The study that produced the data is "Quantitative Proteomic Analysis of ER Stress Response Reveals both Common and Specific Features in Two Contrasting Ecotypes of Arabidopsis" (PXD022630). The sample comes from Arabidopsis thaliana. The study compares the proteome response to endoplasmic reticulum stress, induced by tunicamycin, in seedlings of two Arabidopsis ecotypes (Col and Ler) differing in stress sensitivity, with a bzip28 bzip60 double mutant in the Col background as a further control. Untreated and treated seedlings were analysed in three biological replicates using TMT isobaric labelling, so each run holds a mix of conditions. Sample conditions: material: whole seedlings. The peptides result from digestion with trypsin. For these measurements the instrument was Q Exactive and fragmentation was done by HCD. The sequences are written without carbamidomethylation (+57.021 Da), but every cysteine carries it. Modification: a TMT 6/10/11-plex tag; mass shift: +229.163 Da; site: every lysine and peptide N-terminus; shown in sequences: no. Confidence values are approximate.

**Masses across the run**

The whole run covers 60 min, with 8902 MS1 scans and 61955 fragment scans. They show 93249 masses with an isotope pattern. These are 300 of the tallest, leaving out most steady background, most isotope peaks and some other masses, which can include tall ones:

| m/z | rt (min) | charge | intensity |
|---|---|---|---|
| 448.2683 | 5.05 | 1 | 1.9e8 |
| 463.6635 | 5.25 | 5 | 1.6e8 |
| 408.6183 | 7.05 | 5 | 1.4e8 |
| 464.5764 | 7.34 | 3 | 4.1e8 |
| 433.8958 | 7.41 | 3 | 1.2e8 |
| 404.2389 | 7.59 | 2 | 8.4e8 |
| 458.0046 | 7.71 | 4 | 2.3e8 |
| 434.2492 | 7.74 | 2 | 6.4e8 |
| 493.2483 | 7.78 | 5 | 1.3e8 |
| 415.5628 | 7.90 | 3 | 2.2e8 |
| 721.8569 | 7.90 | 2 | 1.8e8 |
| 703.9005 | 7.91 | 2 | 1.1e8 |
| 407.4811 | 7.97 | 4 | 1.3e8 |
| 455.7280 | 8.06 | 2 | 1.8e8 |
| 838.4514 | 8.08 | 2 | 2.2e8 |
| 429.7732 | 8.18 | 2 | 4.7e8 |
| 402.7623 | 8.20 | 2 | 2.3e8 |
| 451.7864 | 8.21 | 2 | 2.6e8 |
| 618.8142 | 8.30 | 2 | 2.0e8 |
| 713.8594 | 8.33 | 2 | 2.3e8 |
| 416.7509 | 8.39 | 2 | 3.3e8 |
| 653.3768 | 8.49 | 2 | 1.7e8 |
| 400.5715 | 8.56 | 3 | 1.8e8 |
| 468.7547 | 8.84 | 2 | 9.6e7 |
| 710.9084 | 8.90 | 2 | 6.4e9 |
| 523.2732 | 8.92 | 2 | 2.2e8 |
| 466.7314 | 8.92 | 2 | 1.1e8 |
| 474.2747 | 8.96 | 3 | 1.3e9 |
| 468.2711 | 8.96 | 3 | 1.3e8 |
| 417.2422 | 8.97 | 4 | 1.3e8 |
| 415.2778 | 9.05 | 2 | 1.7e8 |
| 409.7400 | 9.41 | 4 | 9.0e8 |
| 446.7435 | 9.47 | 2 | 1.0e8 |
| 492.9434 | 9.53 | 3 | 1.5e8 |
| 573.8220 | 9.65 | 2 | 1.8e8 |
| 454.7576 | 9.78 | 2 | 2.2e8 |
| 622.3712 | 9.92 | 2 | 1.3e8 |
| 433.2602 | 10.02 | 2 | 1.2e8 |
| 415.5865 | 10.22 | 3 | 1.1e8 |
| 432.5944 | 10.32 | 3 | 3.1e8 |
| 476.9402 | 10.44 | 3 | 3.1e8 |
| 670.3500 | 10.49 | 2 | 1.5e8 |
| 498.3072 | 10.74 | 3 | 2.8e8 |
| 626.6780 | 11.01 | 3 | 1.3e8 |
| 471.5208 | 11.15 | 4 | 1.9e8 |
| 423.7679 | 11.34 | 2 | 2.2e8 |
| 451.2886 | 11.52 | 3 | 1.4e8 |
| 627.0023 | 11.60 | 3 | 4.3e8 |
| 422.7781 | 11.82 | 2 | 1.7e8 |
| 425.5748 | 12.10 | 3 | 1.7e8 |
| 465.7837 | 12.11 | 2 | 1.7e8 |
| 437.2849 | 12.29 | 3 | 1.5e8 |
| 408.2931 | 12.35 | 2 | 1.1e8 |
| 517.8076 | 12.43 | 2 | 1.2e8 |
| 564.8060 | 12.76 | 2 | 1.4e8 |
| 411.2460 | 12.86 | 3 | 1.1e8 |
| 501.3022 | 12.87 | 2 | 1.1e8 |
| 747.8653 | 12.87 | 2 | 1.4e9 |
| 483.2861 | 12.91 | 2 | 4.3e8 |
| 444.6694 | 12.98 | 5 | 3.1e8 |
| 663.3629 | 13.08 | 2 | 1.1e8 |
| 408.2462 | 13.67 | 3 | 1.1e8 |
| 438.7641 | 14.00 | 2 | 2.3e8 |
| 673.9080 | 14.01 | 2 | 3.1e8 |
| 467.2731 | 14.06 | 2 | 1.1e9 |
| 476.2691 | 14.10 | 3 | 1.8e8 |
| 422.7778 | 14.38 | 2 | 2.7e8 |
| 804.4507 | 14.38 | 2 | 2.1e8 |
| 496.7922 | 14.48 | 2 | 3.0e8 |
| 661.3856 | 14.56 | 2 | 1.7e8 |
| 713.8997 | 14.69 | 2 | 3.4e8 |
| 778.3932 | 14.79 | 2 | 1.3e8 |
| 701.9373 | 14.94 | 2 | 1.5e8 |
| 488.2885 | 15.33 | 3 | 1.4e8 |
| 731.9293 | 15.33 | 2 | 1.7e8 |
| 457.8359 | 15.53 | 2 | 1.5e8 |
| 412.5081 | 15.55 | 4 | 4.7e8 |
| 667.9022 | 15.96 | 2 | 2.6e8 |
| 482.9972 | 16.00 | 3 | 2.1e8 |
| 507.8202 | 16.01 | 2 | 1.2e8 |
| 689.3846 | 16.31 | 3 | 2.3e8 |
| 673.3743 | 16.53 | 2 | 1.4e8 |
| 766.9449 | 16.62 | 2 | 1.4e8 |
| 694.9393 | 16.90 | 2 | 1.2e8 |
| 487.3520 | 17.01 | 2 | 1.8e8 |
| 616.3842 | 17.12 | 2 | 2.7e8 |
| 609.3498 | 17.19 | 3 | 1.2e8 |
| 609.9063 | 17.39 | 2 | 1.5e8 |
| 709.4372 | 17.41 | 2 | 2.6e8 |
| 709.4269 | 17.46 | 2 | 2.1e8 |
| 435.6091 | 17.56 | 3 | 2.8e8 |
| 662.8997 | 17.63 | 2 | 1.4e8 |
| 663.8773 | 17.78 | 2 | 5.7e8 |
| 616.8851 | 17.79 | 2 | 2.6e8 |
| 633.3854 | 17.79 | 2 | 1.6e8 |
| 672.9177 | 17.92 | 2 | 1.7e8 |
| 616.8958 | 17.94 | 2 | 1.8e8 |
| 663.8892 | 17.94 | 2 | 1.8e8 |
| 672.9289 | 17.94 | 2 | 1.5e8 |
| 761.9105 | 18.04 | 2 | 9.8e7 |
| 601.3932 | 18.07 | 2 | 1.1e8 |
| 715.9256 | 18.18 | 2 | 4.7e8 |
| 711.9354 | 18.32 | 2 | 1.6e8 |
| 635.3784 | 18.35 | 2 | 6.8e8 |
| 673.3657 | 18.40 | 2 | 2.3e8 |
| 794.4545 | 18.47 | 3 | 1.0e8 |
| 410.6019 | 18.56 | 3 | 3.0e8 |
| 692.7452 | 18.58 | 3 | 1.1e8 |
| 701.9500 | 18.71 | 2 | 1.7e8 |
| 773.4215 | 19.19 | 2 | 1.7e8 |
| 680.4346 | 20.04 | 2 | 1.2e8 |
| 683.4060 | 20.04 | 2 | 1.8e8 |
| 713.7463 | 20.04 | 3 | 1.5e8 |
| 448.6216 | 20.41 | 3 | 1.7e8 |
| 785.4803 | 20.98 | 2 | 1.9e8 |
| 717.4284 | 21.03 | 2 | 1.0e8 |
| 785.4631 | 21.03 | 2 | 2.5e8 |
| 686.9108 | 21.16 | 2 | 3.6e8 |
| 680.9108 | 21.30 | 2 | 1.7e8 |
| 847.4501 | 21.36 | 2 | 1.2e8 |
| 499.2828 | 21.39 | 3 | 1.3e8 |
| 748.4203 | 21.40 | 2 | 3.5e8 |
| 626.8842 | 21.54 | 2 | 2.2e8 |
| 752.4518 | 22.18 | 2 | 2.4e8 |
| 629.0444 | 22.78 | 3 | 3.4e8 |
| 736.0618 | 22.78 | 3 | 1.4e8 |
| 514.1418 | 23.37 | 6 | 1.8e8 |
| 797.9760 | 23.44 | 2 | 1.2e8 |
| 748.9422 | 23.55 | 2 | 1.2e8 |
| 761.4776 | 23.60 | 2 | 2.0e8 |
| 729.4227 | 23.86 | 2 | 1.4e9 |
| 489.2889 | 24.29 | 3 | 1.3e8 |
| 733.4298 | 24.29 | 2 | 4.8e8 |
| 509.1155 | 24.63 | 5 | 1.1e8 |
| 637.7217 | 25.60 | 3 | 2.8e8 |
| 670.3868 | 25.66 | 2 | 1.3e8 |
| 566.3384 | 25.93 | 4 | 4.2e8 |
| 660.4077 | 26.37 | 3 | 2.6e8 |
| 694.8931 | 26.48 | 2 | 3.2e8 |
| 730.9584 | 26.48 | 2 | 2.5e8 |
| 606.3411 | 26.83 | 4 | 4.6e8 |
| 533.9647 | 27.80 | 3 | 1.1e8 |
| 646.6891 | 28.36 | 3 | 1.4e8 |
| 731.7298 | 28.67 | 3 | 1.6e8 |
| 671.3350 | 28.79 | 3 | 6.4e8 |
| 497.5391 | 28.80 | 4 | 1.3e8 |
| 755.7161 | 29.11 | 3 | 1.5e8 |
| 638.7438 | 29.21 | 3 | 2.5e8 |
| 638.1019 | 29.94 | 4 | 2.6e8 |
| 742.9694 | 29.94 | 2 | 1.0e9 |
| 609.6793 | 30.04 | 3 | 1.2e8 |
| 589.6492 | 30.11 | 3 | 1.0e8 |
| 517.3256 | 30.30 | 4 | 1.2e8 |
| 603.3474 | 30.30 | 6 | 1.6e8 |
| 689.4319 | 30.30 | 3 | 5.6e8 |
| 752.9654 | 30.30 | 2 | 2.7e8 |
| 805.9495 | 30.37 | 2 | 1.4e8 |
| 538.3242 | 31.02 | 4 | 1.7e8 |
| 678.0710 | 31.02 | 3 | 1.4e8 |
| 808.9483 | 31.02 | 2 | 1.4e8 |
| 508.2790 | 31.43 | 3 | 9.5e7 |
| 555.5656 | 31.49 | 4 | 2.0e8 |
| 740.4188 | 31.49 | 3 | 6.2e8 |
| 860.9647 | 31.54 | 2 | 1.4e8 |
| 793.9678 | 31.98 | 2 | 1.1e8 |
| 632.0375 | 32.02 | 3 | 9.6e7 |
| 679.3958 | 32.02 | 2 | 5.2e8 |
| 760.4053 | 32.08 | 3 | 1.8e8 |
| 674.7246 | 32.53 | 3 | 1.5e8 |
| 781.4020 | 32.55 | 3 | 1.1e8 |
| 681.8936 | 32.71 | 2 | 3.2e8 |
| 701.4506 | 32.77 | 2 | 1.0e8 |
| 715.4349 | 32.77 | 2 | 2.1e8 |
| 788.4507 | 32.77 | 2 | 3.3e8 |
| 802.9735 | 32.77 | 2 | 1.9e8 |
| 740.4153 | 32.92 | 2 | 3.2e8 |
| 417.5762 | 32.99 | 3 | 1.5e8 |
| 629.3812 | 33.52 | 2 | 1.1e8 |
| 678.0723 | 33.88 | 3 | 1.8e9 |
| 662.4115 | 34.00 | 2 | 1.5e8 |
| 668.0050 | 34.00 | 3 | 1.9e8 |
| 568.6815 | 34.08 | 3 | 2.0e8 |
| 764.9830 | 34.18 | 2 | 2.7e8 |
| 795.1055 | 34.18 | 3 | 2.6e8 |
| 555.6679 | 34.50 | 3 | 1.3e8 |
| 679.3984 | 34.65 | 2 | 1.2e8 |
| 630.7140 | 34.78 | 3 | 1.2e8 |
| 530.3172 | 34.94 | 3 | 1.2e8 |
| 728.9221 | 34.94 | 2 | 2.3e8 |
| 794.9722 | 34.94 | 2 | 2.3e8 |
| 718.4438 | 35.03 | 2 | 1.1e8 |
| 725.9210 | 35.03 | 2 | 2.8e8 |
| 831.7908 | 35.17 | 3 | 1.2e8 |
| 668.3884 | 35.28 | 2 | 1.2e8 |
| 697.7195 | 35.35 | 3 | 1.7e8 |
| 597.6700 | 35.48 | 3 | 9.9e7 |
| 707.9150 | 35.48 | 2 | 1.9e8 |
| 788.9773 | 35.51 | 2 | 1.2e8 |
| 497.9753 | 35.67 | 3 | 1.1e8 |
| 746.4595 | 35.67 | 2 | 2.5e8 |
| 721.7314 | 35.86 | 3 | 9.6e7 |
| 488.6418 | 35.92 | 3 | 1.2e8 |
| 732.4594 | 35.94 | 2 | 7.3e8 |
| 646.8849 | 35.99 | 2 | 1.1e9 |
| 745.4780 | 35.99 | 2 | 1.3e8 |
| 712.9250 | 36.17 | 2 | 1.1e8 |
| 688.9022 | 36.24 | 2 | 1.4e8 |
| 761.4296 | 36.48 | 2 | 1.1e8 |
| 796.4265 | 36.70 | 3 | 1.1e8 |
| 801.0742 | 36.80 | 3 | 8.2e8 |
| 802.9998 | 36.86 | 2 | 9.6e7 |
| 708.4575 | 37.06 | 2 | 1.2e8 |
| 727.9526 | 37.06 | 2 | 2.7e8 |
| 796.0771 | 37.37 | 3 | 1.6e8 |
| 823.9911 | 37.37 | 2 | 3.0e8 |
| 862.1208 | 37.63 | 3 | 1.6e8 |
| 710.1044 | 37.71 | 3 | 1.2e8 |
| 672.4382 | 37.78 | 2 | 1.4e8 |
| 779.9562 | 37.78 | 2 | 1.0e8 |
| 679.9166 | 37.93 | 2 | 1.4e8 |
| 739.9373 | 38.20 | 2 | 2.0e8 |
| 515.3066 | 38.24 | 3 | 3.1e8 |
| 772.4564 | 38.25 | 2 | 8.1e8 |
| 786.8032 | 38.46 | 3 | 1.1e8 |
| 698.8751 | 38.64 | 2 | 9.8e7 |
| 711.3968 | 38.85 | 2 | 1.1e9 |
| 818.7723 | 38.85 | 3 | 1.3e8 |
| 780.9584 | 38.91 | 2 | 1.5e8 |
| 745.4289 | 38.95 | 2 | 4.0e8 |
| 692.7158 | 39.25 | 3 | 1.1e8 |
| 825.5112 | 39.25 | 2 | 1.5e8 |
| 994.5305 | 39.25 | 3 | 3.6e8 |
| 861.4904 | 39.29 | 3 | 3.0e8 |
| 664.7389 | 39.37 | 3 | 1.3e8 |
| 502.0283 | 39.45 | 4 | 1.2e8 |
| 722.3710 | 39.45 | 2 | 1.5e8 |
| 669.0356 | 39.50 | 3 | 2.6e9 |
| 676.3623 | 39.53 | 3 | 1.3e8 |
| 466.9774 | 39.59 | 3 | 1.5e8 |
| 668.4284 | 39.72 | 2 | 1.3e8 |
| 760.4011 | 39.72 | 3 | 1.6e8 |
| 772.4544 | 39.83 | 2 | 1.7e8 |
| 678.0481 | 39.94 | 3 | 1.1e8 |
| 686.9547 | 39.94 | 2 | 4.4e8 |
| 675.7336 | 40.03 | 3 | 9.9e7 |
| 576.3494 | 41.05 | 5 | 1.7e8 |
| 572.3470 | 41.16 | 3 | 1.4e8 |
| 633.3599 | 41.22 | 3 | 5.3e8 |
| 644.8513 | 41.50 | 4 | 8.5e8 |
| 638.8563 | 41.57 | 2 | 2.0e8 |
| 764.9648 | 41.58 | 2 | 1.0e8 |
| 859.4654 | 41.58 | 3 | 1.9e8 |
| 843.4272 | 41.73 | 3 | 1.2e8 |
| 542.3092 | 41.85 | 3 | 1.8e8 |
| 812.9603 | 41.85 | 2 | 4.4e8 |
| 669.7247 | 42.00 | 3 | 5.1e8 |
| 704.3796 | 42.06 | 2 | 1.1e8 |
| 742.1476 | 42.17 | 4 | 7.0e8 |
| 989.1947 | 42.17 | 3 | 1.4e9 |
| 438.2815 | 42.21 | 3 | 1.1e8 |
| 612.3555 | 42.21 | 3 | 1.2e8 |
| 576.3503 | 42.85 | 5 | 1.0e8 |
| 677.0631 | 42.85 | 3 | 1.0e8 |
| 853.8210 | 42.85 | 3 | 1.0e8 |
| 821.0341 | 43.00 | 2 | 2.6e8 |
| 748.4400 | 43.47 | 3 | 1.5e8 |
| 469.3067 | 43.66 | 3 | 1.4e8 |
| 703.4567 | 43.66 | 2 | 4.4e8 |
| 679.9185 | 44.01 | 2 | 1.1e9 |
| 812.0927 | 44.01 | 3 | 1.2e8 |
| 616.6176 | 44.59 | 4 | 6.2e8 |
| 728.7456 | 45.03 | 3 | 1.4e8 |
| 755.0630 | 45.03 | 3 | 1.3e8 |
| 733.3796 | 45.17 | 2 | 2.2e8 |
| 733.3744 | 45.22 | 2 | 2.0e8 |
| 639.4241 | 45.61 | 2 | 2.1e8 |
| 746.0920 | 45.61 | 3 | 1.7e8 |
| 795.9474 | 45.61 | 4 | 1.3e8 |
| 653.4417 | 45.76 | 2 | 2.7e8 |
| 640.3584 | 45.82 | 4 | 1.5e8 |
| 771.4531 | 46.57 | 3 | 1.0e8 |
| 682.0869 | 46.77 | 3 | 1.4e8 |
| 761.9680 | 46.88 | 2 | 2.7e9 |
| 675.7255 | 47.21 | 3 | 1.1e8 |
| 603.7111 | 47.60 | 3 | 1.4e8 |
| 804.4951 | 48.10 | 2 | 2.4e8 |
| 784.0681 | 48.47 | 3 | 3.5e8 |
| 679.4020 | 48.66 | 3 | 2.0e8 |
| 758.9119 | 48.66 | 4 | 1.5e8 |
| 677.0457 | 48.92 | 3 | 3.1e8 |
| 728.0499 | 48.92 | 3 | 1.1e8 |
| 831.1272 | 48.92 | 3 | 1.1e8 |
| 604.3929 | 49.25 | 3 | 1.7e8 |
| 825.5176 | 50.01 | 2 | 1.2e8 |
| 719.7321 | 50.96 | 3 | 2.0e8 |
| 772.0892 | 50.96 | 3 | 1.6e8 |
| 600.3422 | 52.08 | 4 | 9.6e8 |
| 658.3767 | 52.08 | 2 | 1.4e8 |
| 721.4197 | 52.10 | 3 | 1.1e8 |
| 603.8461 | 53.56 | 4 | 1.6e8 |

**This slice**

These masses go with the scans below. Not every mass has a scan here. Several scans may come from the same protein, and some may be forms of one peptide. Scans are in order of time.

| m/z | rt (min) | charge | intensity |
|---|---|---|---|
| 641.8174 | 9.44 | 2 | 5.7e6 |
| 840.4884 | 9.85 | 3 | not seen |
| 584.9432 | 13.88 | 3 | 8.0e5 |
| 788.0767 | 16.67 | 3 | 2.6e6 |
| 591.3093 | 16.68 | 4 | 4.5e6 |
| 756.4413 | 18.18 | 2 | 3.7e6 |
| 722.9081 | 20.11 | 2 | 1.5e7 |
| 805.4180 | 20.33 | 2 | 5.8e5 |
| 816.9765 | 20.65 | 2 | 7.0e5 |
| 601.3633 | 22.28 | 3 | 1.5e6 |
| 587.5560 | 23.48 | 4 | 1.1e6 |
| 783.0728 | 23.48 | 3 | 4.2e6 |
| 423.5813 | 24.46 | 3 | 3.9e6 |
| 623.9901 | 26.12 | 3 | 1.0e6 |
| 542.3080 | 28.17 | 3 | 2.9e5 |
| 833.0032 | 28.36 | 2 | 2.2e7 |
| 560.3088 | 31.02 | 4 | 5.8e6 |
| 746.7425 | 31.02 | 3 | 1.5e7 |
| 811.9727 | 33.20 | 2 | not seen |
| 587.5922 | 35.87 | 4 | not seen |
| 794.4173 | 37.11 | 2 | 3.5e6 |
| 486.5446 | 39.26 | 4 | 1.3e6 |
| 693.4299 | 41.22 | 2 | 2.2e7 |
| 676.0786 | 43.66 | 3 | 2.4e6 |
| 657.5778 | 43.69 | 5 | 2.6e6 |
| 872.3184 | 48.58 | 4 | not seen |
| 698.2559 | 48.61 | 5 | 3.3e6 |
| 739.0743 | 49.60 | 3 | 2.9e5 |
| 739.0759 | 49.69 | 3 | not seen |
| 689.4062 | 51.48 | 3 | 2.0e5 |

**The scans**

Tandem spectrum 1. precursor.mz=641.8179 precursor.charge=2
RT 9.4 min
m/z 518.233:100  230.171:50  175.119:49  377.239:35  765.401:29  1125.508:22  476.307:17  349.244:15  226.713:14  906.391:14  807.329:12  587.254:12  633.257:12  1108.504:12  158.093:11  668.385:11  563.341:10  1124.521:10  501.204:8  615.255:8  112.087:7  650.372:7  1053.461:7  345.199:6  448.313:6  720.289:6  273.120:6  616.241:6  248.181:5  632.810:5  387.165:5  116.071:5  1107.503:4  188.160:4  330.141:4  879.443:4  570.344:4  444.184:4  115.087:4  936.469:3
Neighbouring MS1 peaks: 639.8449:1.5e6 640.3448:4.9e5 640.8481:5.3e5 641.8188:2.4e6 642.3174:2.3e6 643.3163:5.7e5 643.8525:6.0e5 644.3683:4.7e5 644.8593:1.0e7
Leading candidate: FVSSN(deam)GGGGDR
Estimated confidence: 90%
From: Eukaryotic translation initiation factor 4B3 (EIF4B3, Q9SZP8)
Identified fragments:
y1	175.119
y6	518.233
y7	633.257
y8	720.289
y9	807.329
y10	906.391
b1	377.239
b2	476.307
b3	563.341
b4	650.372
b5	765.401
b7	879.443
b8	936.469
b10	1108.504
y1-NH3	158.093
y2-NH3	273.120
y3-NH3	330.141
y4-NH3	387.165
y5-NH3	444.184
y6-NH3	501.204
y7-H2O	615.255
a1	349.244
a2	448.313
precursor-H2O++	632.810
imm. R-NH3	112.087
intact tag	230.171

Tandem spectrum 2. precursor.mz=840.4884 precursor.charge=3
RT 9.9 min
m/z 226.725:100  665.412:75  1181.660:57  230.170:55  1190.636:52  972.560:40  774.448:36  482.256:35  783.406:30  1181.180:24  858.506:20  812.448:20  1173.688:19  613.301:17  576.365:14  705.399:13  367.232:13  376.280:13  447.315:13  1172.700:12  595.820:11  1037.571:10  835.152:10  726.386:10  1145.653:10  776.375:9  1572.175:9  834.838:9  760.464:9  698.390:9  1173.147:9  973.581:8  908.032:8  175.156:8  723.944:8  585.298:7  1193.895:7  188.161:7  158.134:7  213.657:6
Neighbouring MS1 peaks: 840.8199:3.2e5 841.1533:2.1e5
Leading candidate: KEETEDKPAVEEAK
Estimated confidence: 99%
From: Eukaryotic translation initiation factor 4B3 (EIF4B3, Q9SZP8)
Identified fragments:
y1	376.280
y2	447.315
y3	576.365
y4	705.399
y7	972.560
y8++	665.412
b6	1190.636
b6++	595.820
b7++	774.448
b9++	858.506
b10++	908.032
intact tag	230.170

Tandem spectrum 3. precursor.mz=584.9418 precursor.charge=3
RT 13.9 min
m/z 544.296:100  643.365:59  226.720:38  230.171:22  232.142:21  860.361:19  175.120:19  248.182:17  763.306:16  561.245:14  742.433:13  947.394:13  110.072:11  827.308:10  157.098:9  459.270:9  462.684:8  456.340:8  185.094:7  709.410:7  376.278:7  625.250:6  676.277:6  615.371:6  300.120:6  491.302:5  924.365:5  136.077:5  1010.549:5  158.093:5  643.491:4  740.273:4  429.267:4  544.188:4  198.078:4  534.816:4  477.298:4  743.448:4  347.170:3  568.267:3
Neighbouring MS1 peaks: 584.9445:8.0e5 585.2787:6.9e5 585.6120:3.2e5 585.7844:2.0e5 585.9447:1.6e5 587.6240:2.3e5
Leading candidate: AGADVVSPSDMM(ox)DGR
Estimated confidence: 55%
Close rivals: AGADVVSPSDM(ox)MDGR (prob. 35%)
Localization is not certain.
From: Delta-aminolevulinic acid dehydratase 1, chloroplastic (HEMB1, Q9SFH9)
Identified fragments for the leading candidate:
y1	175.120
y2	232.142
y3	347.170
y5	625.250
y6	740.273
y7	827.308
y8	924.365
y8++	462.684
b3	429.267
b4	544.296
b5	643.365
b6	742.433
y1-NH3	158.093
y5-CH4SO	561.245
y6-CH4SO	676.277
y7-CH4SO	763.306
y8-CH4SO	860.361
y9-CH4SO	947.394
a5	615.371
internal SP-CO	157.098
internal SP	185.094
internal PSD	300.120
intact tag	230.171
b6 isotope	743.448

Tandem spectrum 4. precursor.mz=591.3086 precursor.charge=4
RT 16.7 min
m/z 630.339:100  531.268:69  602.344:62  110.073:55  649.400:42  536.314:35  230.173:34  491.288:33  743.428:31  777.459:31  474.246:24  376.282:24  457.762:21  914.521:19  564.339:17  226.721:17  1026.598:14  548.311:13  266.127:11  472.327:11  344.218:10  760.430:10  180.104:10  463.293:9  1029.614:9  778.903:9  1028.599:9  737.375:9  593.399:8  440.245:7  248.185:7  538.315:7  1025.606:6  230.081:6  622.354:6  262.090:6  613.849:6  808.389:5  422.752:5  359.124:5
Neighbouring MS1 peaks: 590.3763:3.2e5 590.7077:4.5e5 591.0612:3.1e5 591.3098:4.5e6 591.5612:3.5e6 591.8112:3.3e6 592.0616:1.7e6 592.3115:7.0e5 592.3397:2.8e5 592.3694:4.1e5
Leading candidate: EDGVIM(ox)NDETVHQLCK
Estimated confidence: 99%
From: Delta-aminolevulinic acid dehydratase 1, chloroplastic (HEMB1, Q9SFH9)
Identified fragments:
y1	376.282
y2	536.314
y3	649.400
y4	777.459
y5	914.521
y5++	457.762
b2	474.246
b3	531.268
b4	630.339
b5	743.428
y4-NH3	760.430
a4	602.344
internal ND	230.081
internal M(ox)N	262.090
internal HQ	266.127
internal NDE	359.124
imm. H	110.073
intact tag	230.173

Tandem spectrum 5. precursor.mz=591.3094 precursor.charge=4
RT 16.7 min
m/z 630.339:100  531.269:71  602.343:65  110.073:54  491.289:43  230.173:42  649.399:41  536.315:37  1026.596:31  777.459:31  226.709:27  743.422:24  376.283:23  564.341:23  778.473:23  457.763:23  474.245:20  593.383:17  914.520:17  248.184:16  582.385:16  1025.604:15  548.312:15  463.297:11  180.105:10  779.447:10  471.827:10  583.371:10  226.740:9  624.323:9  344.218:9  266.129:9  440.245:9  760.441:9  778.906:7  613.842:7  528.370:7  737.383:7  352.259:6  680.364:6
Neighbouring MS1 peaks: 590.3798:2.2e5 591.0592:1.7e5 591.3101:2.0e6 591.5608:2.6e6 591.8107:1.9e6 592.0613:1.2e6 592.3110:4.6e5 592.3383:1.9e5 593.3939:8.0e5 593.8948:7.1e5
The same precursor as scan 4 and at about the same time. Shared peaks include that scan's b4, b5, y1, y2, y3, y4, y5 and y5++.
Leading candidate: EDGVIM(ox)NDETVHQLCK
Estimated confidence: 99%
From: Delta-aminolevulinic acid dehydratase 1, chloroplastic (HEMB1, Q9SFH9)
Identified fragments:
y1	376.283
y2	536.315
y3	649.399
y4	777.459
y5	914.520
y5++	457.763
b2	474.245
b3	531.269
b4	630.339
b5	743.422
a4	602.343
internal HQ	266.129
imm. H	110.073
intact tag	230.173
y4 isotope	778.473

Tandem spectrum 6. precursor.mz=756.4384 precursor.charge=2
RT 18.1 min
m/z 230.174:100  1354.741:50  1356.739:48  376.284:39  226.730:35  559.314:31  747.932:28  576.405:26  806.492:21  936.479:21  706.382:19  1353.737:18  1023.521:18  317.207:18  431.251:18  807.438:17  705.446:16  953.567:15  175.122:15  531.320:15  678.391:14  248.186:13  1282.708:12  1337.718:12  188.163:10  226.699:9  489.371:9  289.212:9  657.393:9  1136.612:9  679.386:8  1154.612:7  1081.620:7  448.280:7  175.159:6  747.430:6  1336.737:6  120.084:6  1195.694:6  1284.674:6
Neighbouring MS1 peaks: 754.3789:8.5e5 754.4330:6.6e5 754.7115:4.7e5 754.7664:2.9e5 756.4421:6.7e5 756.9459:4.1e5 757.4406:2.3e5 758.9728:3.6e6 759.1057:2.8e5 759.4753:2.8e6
Leading candidate: SNQFTESLK
Estimated confidence: 99%
From: Protein MAEA homolog (MAEA, Q9M2V9)
Identified fragments:
y1	376.284
y2	489.371
y3	576.405
y4	705.446
y5	806.492
y6	953.567
y7	1081.620
y8	1195.694
b1	317.207
b2	431.251
b3	559.314
b4	706.382
b5	807.438
b6	936.479
b7	1023.521
b8	1136.612
a1	289.212
a3	531.320
a4	678.391
precursor-H2O++	747.430
precursor-NH3++	747.932
imm. F	120.084
intact tag	230.174
a4 isotope	679.386

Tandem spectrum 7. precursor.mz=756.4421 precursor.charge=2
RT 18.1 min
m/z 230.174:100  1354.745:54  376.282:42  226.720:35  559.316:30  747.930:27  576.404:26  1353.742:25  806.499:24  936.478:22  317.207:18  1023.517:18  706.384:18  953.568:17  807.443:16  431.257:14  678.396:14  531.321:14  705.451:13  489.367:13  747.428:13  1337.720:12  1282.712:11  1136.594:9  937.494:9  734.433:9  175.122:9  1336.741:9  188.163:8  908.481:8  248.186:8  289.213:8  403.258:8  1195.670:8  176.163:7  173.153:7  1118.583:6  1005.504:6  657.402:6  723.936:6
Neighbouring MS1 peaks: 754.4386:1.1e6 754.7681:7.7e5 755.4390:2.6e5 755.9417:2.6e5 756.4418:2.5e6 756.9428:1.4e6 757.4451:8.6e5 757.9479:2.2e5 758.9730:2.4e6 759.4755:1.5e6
Same precursor as scan 6 and at about the same time. Recurring here: scan 6's b8, y1, y2, y3, y4, y5, y6 and y8.
Leading candidate: SNQFTESLK
Estimated confidence: 99%
From: Protein MAEA homolog (MAEA, Q9M2V9)
Identified fragments:
y1	376.282
y2	489.367
y3	576.404
y4	705.451
y5	806.499
y6	953.568
y8	1195.670
b1	317.207
b2	431.257
b3	559.316
b4	706.384
b5	807.443
b6	936.478
b7	1023.517
b8	1136.594
b7-H2O	1005.504
b8-H2O	1118.583
a1	289.213
a2	403.258
a3	531.321
a4	678.396
a6	908.481
precursor-H2O++	747.428
precursor-NH3++	747.930
intact tag	230.174
b6 isotope	937.494

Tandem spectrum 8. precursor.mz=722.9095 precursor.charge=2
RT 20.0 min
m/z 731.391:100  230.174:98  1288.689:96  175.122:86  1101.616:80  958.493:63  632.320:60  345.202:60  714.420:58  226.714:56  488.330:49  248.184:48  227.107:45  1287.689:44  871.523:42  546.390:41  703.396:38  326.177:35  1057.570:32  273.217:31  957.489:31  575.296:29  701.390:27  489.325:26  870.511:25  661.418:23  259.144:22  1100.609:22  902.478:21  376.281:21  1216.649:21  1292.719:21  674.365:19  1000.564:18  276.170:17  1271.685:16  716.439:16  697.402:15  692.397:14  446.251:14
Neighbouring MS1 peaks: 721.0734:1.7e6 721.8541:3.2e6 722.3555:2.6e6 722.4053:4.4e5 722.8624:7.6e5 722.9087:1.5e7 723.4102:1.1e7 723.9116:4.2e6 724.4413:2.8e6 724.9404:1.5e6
Leading candidate: DTEGVPEVLTR
Estimated confidence: 99%
From: Probable plastid-lipid-associated protein 13, chloroplastic (PAP13, Q8S9M1)
Identified fragments:
y1	175.122
y2	276.170
y4	488.330
y6	714.420
y8	870.511
y10	1100.609
b1	345.202
b2	446.251
b3	575.296
b4	632.320
b5	731.391
b7	957.489
y2-NH3	259.144
y6-NH3	697.402
a5	703.396
internal VPE	326.177
intact tag	230.174
y4 isotope	489.325

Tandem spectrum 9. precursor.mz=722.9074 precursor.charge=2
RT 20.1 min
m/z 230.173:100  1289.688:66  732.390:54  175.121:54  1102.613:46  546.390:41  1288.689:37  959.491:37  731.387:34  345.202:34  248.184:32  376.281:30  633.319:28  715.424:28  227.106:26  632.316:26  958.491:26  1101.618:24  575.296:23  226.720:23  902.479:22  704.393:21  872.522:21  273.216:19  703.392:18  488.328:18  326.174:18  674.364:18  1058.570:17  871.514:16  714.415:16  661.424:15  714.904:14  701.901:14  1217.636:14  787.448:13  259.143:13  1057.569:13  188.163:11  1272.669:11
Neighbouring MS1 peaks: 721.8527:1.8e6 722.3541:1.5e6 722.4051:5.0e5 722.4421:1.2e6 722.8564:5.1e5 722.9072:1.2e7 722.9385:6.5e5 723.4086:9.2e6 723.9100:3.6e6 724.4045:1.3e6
The same precursor as scan 8 and at about the same time. Recurring here: scan 8's b1, b3, b4, b5, y1 and y4.
Leading candidate: DTEGVPEVLTR
Estimated confidence: 99%
From: Probable plastid-lipid-associated protein 13, chloroplastic (PAP13, Q8S9M1)
Identified fragments:
y1	175.121
y4	488.328
b1	345.202
b3	575.296
b4	632.316
b5	731.387
y2-NH3	259.143
a5	703.392
internal VPE	326.174
intact tag	230.173

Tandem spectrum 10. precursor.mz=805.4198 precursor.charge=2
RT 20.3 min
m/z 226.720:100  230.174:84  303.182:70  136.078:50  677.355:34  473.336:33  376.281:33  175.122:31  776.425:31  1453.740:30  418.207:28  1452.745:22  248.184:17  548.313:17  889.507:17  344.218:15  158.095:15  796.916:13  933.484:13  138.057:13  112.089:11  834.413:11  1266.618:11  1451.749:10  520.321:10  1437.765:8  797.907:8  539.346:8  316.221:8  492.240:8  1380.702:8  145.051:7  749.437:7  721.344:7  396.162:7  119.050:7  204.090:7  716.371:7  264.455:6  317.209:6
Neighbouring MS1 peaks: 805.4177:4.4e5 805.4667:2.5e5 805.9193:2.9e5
Leading candidate: NGFEVITSDDAGR
Estimated confidence: 99%
From: Pyrrolidone-carboxylate peptidase (AN1_LOCUS4820, A0A654EUU9)
Identified fragments:
y1	175.122
y3	303.182
y4	418.207
y8	834.413
y9	933.484
y12	1266.618
b1	344.218
b3	548.313
b4	677.355
b5	776.425
b6	889.507
y1-NH3	158.095
a1	316.221
a3	520.321
precursor-NH3++	796.916
imm. R-NH3	112.089
intact tag	230.174

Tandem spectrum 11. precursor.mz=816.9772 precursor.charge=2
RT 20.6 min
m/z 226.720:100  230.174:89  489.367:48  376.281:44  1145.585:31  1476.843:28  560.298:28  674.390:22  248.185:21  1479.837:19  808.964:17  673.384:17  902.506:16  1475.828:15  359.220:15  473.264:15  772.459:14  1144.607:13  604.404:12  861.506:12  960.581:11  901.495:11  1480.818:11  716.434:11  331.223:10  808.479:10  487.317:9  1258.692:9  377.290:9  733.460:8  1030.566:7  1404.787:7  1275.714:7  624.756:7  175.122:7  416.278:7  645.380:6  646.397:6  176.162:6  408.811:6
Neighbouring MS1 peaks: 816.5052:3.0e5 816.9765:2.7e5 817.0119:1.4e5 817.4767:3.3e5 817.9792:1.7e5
Leading candidate: ENSLVEQDLK
Estimated confidence: 99%
From: Heat shock 70 kDa protein 16 (HSP70-16, Q9SAB1)
Identified fragments:
y1	376.281
y2	489.367
y3	604.404
y5	861.506
y6	960.581
b1	359.220
b2	473.264
b3	560.298
b4	673.384
b5	772.459
b6	901.495
b8	1144.607
a1	331.223
precursor-NH3++	808.479
intact tag	230.174
y1 isotope	377.290

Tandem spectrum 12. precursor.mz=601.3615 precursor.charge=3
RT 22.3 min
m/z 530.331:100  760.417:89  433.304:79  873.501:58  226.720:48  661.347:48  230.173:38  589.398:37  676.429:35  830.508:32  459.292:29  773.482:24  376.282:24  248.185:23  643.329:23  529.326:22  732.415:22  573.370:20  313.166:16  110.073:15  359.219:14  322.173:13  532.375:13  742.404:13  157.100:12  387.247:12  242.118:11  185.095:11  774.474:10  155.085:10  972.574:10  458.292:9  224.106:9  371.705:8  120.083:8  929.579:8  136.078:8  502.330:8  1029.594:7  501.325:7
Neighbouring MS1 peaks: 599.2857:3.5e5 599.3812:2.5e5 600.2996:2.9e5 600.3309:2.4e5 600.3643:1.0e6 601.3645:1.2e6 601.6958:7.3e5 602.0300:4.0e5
Leading candidate: DQTSVIVGPSGVGK
Estimated confidence: 99%
From: Small ribosomal subunit biogenesis GTPase RsgA 1, mitochondrial (rsgA, Q4V399)
Identified fragments:
y1	376.282
y2	433.304
y3	532.375
y4	589.398
y5	676.429
y6	773.482
y6++	387.247
y7	830.508
y8	929.579
b4	661.347
b5	760.417
b6	873.501
b7	972.574
b8	1029.594
b5-H2O	742.404
a5	732.415
internal GP	155.085
internal VG	157.100
internal PS	185.095
internal GPS-H2O	224.106
internal GPS	242.118
intact tag	230.173
y6 isotope	774.474

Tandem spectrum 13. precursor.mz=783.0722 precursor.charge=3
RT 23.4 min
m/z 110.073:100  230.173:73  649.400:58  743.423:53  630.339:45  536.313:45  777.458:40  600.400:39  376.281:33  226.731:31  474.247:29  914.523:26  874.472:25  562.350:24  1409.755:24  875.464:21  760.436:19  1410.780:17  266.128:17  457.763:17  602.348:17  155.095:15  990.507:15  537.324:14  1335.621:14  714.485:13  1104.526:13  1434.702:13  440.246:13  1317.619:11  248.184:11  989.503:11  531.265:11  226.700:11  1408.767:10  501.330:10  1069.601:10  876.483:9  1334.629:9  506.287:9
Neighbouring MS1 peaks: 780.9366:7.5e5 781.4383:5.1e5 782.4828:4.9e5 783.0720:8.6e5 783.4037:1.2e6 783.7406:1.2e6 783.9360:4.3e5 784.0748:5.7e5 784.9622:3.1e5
Compared with scan 4, the neutral mass is about 15.01 Da lighter. Recurring here: scan 4's b4, b5, y1, y2, y3, y4, y5 and y5++.
Leading candidate: EDGVIMN(deam)DETVHQLCK
Estimated confidence: 98%
From: Delta-aminolevulinic acid dehydratase 1, chloroplastic (HEMB1, Q9SFH9)
Identified fragments:
y1	376.281
y2	536.313
y3	649.400
y4	777.458
y5	914.523
y5++	457.763
b2	474.247
b3	531.265
b4	630.339
b5	743.423
b6	874.472
b7	989.503
b8	1104.526
b10	1334.629
y4-NH3	760.436
a4	602.348
internal HQ	266.128
imm. H	110.073
intact tag	230.173
y2 isotope	537.324
b6 isotope	875.464
b10 isotope	1335.621

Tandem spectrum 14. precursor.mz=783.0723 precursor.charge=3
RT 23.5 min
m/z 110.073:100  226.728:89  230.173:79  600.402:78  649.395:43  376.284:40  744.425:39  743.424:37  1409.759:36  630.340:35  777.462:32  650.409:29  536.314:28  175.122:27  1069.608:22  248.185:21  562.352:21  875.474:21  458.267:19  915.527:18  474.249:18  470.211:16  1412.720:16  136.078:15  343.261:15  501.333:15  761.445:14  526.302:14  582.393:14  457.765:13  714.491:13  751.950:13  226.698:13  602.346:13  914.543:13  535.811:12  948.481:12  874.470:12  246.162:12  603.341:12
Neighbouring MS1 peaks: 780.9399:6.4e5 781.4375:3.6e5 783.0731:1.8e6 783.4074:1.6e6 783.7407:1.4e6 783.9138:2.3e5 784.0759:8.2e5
The same precursor as scan 13 and at about the same time. Shared peaks include that scan's b4, b5, b6, y1, y2, y3, y4 and y5++.
Leading candidate: EDGVIMN(deam)DETVHQLCK
Estimated confidence: 70%
Close rivals: EDGVIMNDETVHQLCK isolated at M+1 (prob. 20%)
Either deamidation, or the instrument picked a heavier isotope.
From: Delta-aminolevulinic acid dehydratase 1, chloroplastic (HEMB1, Q9SFH9)
Identified fragments for the leading candidate:
y1	376.284
y2	536.314
y3	649.395
y4	777.462
y5++	457.765
b2	474.249
b4	630.340
b5	743.424
b6	874.470
a4	602.346
imm. H	110.073
intact tag	230.173

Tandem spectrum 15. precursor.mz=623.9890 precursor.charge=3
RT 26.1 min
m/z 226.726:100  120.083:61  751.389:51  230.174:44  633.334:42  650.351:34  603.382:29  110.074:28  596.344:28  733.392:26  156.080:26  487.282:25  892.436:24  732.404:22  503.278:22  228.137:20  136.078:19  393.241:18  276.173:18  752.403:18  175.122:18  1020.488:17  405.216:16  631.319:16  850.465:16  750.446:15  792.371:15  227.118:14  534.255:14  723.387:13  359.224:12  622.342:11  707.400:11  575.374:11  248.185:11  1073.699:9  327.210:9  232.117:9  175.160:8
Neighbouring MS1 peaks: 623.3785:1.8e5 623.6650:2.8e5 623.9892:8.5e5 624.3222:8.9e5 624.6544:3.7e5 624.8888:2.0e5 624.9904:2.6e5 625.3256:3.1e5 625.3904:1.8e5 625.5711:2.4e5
Leading candidate: ESGFTVQCVVEETR
Estimated confidence: 99%
From: Aspartate--tRNA ligase 1, cytoplasmic (At4g26870, Q8H104)
Identified fragments:
y1	175.122
y2	276.173
y3	405.216
y4	534.255
y5	633.334
y6	732.404
y7	892.436
y8	1020.488
b1	359.224
b3	503.278
b4	650.351
b5	751.389
b6	850.465
b5-H2O	733.392
internal VQ	228.137
imm. F	120.083
intact tag	230.174
b5 isotope	752.403

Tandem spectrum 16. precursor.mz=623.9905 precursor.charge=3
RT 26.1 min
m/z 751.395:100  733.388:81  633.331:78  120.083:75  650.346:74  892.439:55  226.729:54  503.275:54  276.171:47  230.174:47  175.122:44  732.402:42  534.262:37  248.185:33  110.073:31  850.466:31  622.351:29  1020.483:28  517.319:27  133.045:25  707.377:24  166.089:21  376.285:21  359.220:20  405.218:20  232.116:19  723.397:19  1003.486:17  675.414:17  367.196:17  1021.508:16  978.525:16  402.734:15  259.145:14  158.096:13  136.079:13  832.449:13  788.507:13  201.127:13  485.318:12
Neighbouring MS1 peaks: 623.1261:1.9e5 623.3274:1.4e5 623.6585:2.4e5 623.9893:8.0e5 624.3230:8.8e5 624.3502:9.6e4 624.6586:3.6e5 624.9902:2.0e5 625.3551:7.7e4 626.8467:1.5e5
The same precursor as scan 15 and at about the same time. The peaks in common include that scan's b6, y1, y2, y3, y4, y5, y6 and y7.
Leading candidate: ESGFTVQCVVEETR
Estimated confidence: 99%
From: Aspartate--tRNA ligase 1, cytoplasmic (At4g26870, Q8H104)
Identified fragments:
y1	175.122
y2	276.171
y3	405.218
y4	534.262
y5	633.331
y6	732.402
y7	892.439
b1	359.220
b3	503.275
b4	650.346
b5	751.395
b6	850.466
b7	978.525
y1-NH3	158.096
y2-NH3	259.145
b5-H2O	733.388
b6-H2O	832.449
a4	622.351
a5	723.397
internal TV	201.127
imm. F	120.083
imm. C(cam)	133.045
intact tag	230.174

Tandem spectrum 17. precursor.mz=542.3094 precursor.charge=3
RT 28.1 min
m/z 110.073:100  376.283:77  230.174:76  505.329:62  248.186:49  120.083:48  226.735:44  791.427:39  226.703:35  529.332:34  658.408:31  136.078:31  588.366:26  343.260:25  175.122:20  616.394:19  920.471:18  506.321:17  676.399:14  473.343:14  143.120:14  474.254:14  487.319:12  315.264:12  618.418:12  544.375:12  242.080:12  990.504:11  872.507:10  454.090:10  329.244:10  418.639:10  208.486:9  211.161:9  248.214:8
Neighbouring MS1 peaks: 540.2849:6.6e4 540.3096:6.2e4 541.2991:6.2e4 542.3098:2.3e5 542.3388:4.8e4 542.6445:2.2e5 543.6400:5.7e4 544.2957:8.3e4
Leading candidate: IGEFDESIEK
Estimated confidence: 98%
From: tRNA (guanine(37)-N(1))-methyltransferase 2 (At4g27340, Q6NQ64)
Identified fragments:
y1	376.283
y2	505.329
y3	618.418
b1	343.260
b3	529.332
b4	676.399
b5	791.427
b6	920.471
y2-H2O	487.319
a1	315.264
imm. F	120.083
intact tag	230.174

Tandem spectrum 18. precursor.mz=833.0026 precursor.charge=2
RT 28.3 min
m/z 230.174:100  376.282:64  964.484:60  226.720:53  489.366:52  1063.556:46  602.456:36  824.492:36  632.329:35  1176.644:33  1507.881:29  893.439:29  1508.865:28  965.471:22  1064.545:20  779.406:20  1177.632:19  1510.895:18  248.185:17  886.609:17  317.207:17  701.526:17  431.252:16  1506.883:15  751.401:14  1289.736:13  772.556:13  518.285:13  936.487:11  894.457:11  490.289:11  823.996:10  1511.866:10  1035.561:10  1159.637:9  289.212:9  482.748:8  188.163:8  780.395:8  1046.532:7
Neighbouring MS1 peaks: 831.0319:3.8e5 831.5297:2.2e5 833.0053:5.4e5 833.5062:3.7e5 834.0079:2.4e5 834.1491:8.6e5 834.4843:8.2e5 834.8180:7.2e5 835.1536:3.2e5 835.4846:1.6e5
Leading candidate: SNSNFNAVILK
Estimated confidence: 99%
From: Large ribosomal subunit protein eL18x (RPL18C, Q940B0)
Identified fragments:
y1	376.282
y2	489.366
y3	602.456
y4	701.526
y5	772.556
y6	886.609
b1	317.207
b2	431.252
b3	518.285
b4	632.329
b5	779.406
b6	893.439
b7	964.484
b8	1063.556
b9	1176.644
b10	1289.736
b8-NH3	1046.532
a1	289.212
a3	490.289
a5	751.401
a7	936.487
a8	1035.561
precursor-H2O++	823.996
precursor-NH3++	824.492
intact tag	230.174
b6 isotope	894.457
b8 isotope	1064.545
b9 isotope	1177.632

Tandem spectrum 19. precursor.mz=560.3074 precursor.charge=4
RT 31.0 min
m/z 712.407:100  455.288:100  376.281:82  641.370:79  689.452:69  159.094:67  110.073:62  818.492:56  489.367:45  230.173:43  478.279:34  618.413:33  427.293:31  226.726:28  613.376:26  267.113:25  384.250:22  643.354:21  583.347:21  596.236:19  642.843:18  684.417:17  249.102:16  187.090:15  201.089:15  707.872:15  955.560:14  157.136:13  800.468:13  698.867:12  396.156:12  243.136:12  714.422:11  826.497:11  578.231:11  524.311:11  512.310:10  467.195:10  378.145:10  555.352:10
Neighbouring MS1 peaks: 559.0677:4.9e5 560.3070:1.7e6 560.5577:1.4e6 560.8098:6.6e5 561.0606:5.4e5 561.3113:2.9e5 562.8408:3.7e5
Leading candidate: PGAWALEAEEHEAELK
Estimated confidence: 99%
From: Eukaryotic translation initiation factor 4B3 (EIF4B3, Q9SZP8)
Identified fragments:
y1	376.281
y2	489.367
y3	618.413
y4	689.452
y5	818.492
y6	955.560
y6++	478.279
y9++	642.843
b2	384.250
b3	455.288
b4	641.370
b5	712.407
a3	427.293
a4	613.376
a5	684.417
internal EA	201.089
internal LE	243.136
internal EH-H2O	249.102
internal EH	267.113
internal EEH-H2O	378.145
internal EEH	396.156
internal AEEH	467.195
imm. H	110.073
imm. W	159.094
intact tag	230.173
y9++ isotope	643.354

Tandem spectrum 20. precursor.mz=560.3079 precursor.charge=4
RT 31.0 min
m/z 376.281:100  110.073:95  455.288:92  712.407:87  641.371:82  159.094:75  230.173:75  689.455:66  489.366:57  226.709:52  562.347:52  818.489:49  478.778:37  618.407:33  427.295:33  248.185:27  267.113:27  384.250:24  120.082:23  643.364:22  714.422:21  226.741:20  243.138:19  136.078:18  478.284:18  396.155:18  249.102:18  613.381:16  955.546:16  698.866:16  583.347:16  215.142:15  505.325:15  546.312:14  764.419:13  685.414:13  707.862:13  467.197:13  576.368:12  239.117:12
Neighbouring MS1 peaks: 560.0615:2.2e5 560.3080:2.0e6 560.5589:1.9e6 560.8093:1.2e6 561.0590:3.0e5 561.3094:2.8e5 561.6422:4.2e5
Same precursor as scan 19 and at about the same time. Shared peaks include that scan's b5, y1, y2, y3, y4, y5, y6 and y6++.
Leading candidate: PGAWALEAEEHEAELK
Estimated confidence: 99%
From: Eukaryotic translation initiation factor 4B3 (EIF4B3, Q9SZP8)
Identified fragments:
y1	376.281
y2	489.366
y3	618.407
y4	689.455
y5	818.489
y6	955.546
y6++	478.284
b2	384.250
b3	455.288
b4	641.371
b5	712.407
a3	427.295
a4	613.381
internal LE-CO	215.142
internal EH-CO	239.117
internal LE	243.138
internal EH-H2O	249.102
internal EH	267.113
internal EEH	396.155
internal AEEH	467.197
imm. H	110.073
imm. W	159.094
intact tag	230.173

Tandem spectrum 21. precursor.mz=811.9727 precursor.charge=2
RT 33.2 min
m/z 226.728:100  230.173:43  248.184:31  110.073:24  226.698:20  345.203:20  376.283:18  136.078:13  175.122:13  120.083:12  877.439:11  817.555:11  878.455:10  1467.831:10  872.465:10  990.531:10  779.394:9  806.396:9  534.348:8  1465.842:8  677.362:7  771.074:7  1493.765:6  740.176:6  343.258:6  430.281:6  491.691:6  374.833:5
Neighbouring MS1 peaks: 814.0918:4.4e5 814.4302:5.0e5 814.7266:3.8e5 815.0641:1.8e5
Leading candidate: DAGGFEALVTGK
Estimated confidence: 99%
From: Probable plastid-lipid-associated protein 13, chloroplastic (PAP13, Q8S9M1) (or a close relative)
Identified fragments:
y1	376.283
y3	534.348
y6	817.555
b1	345.203
b5	677.362
b6	806.396
b7	877.439
b8	990.531
imm. F	120.083
intact tag	230.173
b7 isotope	878.455

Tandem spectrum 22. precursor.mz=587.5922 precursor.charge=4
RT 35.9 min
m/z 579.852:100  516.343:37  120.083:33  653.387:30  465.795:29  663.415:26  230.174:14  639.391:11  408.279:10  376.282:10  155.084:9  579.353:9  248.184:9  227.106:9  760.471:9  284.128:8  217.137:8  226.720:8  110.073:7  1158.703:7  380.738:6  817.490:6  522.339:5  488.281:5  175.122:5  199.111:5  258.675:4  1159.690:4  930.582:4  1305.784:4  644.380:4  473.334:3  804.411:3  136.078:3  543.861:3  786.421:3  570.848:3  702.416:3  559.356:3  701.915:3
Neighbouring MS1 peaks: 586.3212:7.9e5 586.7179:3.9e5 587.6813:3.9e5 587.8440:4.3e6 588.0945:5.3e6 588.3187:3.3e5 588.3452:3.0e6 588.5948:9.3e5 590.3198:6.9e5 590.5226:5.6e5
Leading candidate: no confident match

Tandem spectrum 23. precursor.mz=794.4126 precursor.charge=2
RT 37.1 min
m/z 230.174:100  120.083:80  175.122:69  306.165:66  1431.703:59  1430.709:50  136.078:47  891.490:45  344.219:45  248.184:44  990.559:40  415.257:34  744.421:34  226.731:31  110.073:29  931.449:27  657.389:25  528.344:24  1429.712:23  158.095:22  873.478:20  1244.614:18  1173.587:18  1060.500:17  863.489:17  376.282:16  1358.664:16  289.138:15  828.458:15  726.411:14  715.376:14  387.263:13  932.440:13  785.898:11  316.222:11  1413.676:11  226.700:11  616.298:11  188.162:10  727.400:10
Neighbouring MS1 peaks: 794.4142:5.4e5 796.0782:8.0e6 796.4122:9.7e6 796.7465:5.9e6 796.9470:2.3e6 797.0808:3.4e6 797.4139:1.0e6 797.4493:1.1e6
Leading candidate: NALESFVYEMR
Estimated confidence: 99%
From: Heat shock 70 kDa protein 16 (HSP70-16, Q9SAB1)
Identified fragments:
y1	175.122
y2	306.165
y7	931.449
y8	1060.500
y9	1173.587
y10	1244.614
b1	344.219
b2	415.257
b3	528.344
b4	657.389
b5	744.421
b6	891.490
b7	990.559
y1-NH3	158.095
y2-NH3	289.138
b5-H2O	726.411
b5-NH3	727.400
b6-H2O	873.478
a1	316.222
a2	387.263
a6	863.489
precursor-NH3++	785.898
imm. F	120.083
imm. Y	136.078
intact tag	230.174
y7 isotope	932.440

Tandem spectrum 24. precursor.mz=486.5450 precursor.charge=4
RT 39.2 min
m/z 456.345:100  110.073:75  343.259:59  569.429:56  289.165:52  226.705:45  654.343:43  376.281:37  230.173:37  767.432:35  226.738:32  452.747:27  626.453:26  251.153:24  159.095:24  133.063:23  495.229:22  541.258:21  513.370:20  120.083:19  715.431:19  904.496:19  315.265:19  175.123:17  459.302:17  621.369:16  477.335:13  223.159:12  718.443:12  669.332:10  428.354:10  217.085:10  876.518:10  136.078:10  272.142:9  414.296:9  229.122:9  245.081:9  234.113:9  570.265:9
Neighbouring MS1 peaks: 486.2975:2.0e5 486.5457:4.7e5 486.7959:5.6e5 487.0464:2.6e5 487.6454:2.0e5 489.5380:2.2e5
Leading candidate: LLIIDEIHLLHDNR
Estimated confidence: 99%
From: DExH-box ATP-dependent RNA helicase DExH12 (BRR2A, Q9SYP1)
Identified fragments:
y1	175.123
y2	289.165
y4	541.258
y5	654.343
y6	767.432
y7	904.496
y7++	452.747
b1	343.259
b2	456.345
b3	569.429
y2-NH3	272.142
b13-NH3++	876.518
a1	315.265
a2	428.354
internal DE-CO	217.085
internal IH-CO	223.159
internal ID	229.122
internal DE	245.081
internal IH	251.153
internal DEIH	495.229
imm. H	110.073
intact tag	230.173

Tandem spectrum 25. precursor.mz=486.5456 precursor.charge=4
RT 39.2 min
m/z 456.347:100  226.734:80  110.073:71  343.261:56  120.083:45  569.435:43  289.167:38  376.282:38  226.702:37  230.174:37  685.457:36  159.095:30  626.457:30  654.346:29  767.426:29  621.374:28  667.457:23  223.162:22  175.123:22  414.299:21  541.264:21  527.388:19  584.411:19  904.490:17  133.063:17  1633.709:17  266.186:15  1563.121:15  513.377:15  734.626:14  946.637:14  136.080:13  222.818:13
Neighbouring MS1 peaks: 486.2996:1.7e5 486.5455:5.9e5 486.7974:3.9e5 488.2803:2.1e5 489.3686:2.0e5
Same precursor as scan 24 and at about the same time. Shared peaks include that scan's b2, b3, y1, y2, y4, y5, y6 and y7.
Leading candidate: LLIIDEIHLLHDNR
Estimated confidence: 99%
From: DExH-box ATP-dependent RNA helicase DExH12 (BRR2A, Q9SYP1)
Identified fragments:
y1	175.123
y2	289.167
y4	541.264
y5	654.346
y6	767.426
y7	904.490
b1	343.261
b2	456.347
b3	569.435
imm. H	110.073
intact tag	230.174

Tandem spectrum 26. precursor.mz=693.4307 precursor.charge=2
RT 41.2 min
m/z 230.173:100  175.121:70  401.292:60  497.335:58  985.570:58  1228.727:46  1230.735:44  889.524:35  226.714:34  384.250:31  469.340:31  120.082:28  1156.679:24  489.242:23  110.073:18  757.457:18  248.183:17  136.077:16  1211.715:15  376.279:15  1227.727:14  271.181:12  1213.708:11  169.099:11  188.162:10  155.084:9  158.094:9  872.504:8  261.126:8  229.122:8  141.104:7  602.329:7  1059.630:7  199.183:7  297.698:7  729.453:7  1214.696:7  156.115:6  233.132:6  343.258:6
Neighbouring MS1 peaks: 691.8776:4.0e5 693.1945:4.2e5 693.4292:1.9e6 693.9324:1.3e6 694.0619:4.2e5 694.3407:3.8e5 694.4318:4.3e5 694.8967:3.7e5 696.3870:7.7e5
Leading candidate: PGLPYLDIIR
Estimated confidence: 99%
From: Delta-aminolevulinic acid dehydratase 1, chloroplastic (HEMB1, Q9SFH9)
Identified fragments:
y1	175.121
y3	401.292
y7	889.524
y9	1059.630
b2	384.250
b3	497.335
b5	757.457
b7	985.570
y1-NH3	158.094
y2-NH3	271.181
y7-NH3	872.504
a3	469.340
a5	729.453
internal LD	229.122
internal PY-CO	233.132
internal PY	261.126
internal PYLD	489.242
internal PYLDI	602.329
imm. Y	136.077
intact tag	230.173

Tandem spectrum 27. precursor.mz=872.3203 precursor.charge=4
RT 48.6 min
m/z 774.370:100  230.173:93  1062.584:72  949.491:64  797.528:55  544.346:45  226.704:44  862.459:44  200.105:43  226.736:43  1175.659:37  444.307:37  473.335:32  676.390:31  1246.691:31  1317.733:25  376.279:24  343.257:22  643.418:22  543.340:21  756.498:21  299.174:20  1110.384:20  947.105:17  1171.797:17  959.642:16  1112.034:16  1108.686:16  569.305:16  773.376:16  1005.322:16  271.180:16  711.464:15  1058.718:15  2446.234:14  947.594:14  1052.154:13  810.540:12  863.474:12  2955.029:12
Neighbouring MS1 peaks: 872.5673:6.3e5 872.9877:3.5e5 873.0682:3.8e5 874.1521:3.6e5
Leading candidate: TLPVAVVEVVKPESPVLVIVEKPK
Estimated confidence: 90%
From: Eukaryotic translation initiation factor 4B3 (EIF4B3, Q9SZP8)
Identified fragments:
y1	376.279
y2	473.335
y4	959.642
y5	1058.718
y6	1171.797
y13++	947.105
b2	444.307
b5	711.464
b6	810.540
b11++	797.528
b16++	1052.154
b17++	1108.686
b22+++	1005.322
intact tag	230.173
y13++ isotope	947.594

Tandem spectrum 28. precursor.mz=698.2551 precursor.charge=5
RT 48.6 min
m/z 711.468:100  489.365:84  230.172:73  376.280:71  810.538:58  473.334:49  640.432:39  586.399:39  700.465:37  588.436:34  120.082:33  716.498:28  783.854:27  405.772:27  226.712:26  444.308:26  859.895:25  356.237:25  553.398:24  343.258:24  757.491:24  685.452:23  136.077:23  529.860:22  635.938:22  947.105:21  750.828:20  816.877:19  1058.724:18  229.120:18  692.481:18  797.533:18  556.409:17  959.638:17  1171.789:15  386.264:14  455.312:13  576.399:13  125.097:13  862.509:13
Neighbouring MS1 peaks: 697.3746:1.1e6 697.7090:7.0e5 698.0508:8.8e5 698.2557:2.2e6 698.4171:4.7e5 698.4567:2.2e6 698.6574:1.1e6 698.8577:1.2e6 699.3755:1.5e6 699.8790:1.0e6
Leading candidate: TLPVAVVEVVKPESPVLVIVEKPK isolated at M+1
Estimated confidence: 99%
From: Eukaryotic translation initiation factor 4B3 (EIF4B3, Q9SZP8)
Identified fragments:
y1	376.280
y2	473.334
y4	959.638
y5	1058.724
y5++	529.860
y6	1171.789
y6++	586.399
y7++	635.938
y8++	692.481
y13++	947.105
y14+++	750.828
y15+++	783.854
y16+++	816.877
y17+++	859.895
b2	444.308
b4	640.432
b5	711.468
b6	810.538
b11++	797.533
internal VE	229.120
internal VVK	556.409
internal EVVK	685.452
intact tag	230.172

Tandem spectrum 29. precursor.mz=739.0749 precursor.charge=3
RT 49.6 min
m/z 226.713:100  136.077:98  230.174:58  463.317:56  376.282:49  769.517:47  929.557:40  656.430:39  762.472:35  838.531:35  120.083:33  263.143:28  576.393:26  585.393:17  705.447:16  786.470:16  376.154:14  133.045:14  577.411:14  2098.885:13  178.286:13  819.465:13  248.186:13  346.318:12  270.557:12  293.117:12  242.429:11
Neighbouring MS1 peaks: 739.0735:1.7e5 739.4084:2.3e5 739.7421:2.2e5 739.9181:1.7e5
Leading candidate: LLEALCYETMGELSK
Estimated confidence: 99%
From: AT4g39470/F23K16_100 (At4g39470, Q94A56)
Identified fragments:
y1	376.282
y2	463.317
y4	705.447
y5	762.472
b3	585.393
b4	656.430
b5	769.517
b6	929.557
internal YE	293.117
imm. C(cam)	133.045
imm. Y	136.077
intact tag	230.174

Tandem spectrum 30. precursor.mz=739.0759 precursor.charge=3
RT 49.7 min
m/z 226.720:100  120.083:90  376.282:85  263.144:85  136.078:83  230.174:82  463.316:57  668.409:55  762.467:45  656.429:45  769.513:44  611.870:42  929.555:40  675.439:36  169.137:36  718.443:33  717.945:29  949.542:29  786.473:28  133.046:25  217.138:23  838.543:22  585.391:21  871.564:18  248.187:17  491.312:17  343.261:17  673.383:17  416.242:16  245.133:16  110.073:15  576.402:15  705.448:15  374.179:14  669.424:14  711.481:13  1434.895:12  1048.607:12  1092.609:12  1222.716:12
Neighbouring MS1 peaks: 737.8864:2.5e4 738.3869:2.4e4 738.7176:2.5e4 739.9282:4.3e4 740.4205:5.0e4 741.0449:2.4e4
The same precursor as scan 29 and at about the same time. Recurring here: scan 29's b3, b4, b5, b6, y1, y2, y4 and y5.
Leading candidate: LLEALCYETMGELSK
Estimated confidence: 99%
From: AT4g39470/F23K16_100 (At4g39470, Q94A56)
Identified fragments:
y1	376.282
y2	463.316
y3	576.402
y4	705.448
y5	762.467
b1	343.261
b3	585.391
b4	656.429
b5	769.513
b6	929.555
b7	1092.609
imm. C(cam)	133.046
imm. Y	136.078
intact tag	230.174

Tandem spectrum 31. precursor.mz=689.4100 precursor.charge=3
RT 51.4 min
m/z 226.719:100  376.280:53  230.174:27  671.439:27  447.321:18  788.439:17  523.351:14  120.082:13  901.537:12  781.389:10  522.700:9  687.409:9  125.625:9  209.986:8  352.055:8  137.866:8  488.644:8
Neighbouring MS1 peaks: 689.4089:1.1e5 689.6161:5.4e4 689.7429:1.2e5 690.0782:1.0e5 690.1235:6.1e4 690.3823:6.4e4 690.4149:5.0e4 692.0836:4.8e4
Leading candidate: unidentified

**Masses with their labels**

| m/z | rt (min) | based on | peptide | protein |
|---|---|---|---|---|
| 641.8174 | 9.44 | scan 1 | FVSSN(deam)GGGGDR | EIF4B3 |
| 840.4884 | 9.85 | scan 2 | KEETEDKPAVEEAK | EIF4B3 |
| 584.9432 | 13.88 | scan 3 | AGADVVSPSDMM(ox)DGR (site uncertain) | HEMB1 |
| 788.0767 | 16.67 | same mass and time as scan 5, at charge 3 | EDGVIM(ox)NDETVHQLCK | HEMB1 |
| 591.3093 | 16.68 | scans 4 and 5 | EDGVIM(ox)NDETVHQLCK | HEMB1 |
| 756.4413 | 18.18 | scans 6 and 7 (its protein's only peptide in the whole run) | SNQFTESLK | MAEA (rests on one peptide) |
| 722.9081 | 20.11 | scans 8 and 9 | DTEGVPEVLTR | PAP13 |
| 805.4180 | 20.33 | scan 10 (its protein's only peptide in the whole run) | NGFEVITSDDAGR | Pyrrolidone-carboxylate peptidase (A0A654EUU9) (rests on one peptide) |
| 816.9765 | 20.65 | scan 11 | ENSLVEQDLK | HSP70-16 |
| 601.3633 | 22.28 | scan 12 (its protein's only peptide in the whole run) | DQTSVIVGPSGVGK | rsgA (rests on one peptide) |
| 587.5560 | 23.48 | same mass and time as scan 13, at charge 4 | EDGVIMN(deam)DETVHQLCK | HEMB1 |
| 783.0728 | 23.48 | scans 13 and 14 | EDGVIMN(deam)DETVHQLCK | HEMB1 |
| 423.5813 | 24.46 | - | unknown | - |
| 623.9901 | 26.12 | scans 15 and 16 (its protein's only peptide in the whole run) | ESGFTVQCVVEETR | At4g26870 (rests on one peptide) |
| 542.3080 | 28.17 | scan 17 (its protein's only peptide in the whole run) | IGEFDESIEK | At4g27340 (rests on one peptide) |
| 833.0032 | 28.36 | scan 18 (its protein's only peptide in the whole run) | SNSNFNAVILK | RPL18C (rests on one peptide) |
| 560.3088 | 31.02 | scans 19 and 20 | PGAWALEAEEHEAELK | EIF4B3 |
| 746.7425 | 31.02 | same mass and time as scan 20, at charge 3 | PGAWALEAEEHEAELK | EIF4B3 |
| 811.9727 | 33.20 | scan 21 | DAGGFEALVTGK | PAP13 (or a close relative) |
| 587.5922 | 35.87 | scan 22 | unknown | - |
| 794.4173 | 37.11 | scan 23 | NALESFVYEMR | HSP70-16 |
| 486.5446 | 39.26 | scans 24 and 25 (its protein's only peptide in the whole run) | LLIIDEIHLLHDNR | BRR2A (rests on one peptide) |
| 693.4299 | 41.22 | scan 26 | PGLPYLDIIR | HEMB1 |
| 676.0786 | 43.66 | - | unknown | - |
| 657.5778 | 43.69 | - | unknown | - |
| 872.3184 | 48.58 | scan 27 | TLPVAVVEVVKPESPVLVIVEKPK | EIF4B3 |
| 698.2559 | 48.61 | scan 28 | TLPVAVVEVVKPESPVLVIVEKPK isolated at M+1 | EIF4B3 |
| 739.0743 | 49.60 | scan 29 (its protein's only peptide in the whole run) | LLEALCYETMGELSK | AT4g39470/F23K16_100 (Q94A56) (rests on one peptide) |
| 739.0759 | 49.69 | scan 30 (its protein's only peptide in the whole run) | LLEALCYETMGELSK | AT4g39470/F23K16_100 (Q94A56) (rests on one peptide) |
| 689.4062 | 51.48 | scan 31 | unknown | - |

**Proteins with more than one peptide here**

- Scans 1, 2, 19, 20, 27 and 28: 4 peptides of Eukaryotic translation initiation factor 4B3 (EIF4B3, Q9SZP8). These scans cover residues 12-27, 218-228, 287-310 and 403-416 of its 452 residues.
- Scans 3, 4, 5, 13, 14 and 26: 3 peptides of Delta-aminolevulinic acid dehydratase 1, chloroplastic (HEMB1, Q9SFH9). These scans cover residues 237-252, 260-274 and 352-361 of its 430 residues.
- Scans 8, 9 and 21: 2 peptides of Probable plastid-lipid-associated protein 13, chloroplastic (PAP13, Q8S9M1). These scans cover residues 81-92 and 273-283 of its 299 residues. 1 of the peptides could also come from a close relative.
- Scans 11 and 23: 2 peptides of Heat shock 70 kDa protein 16 (HSP70-16, Q9SAB1). These scans cover residues 565-574 and 583-593 of its 763 residues.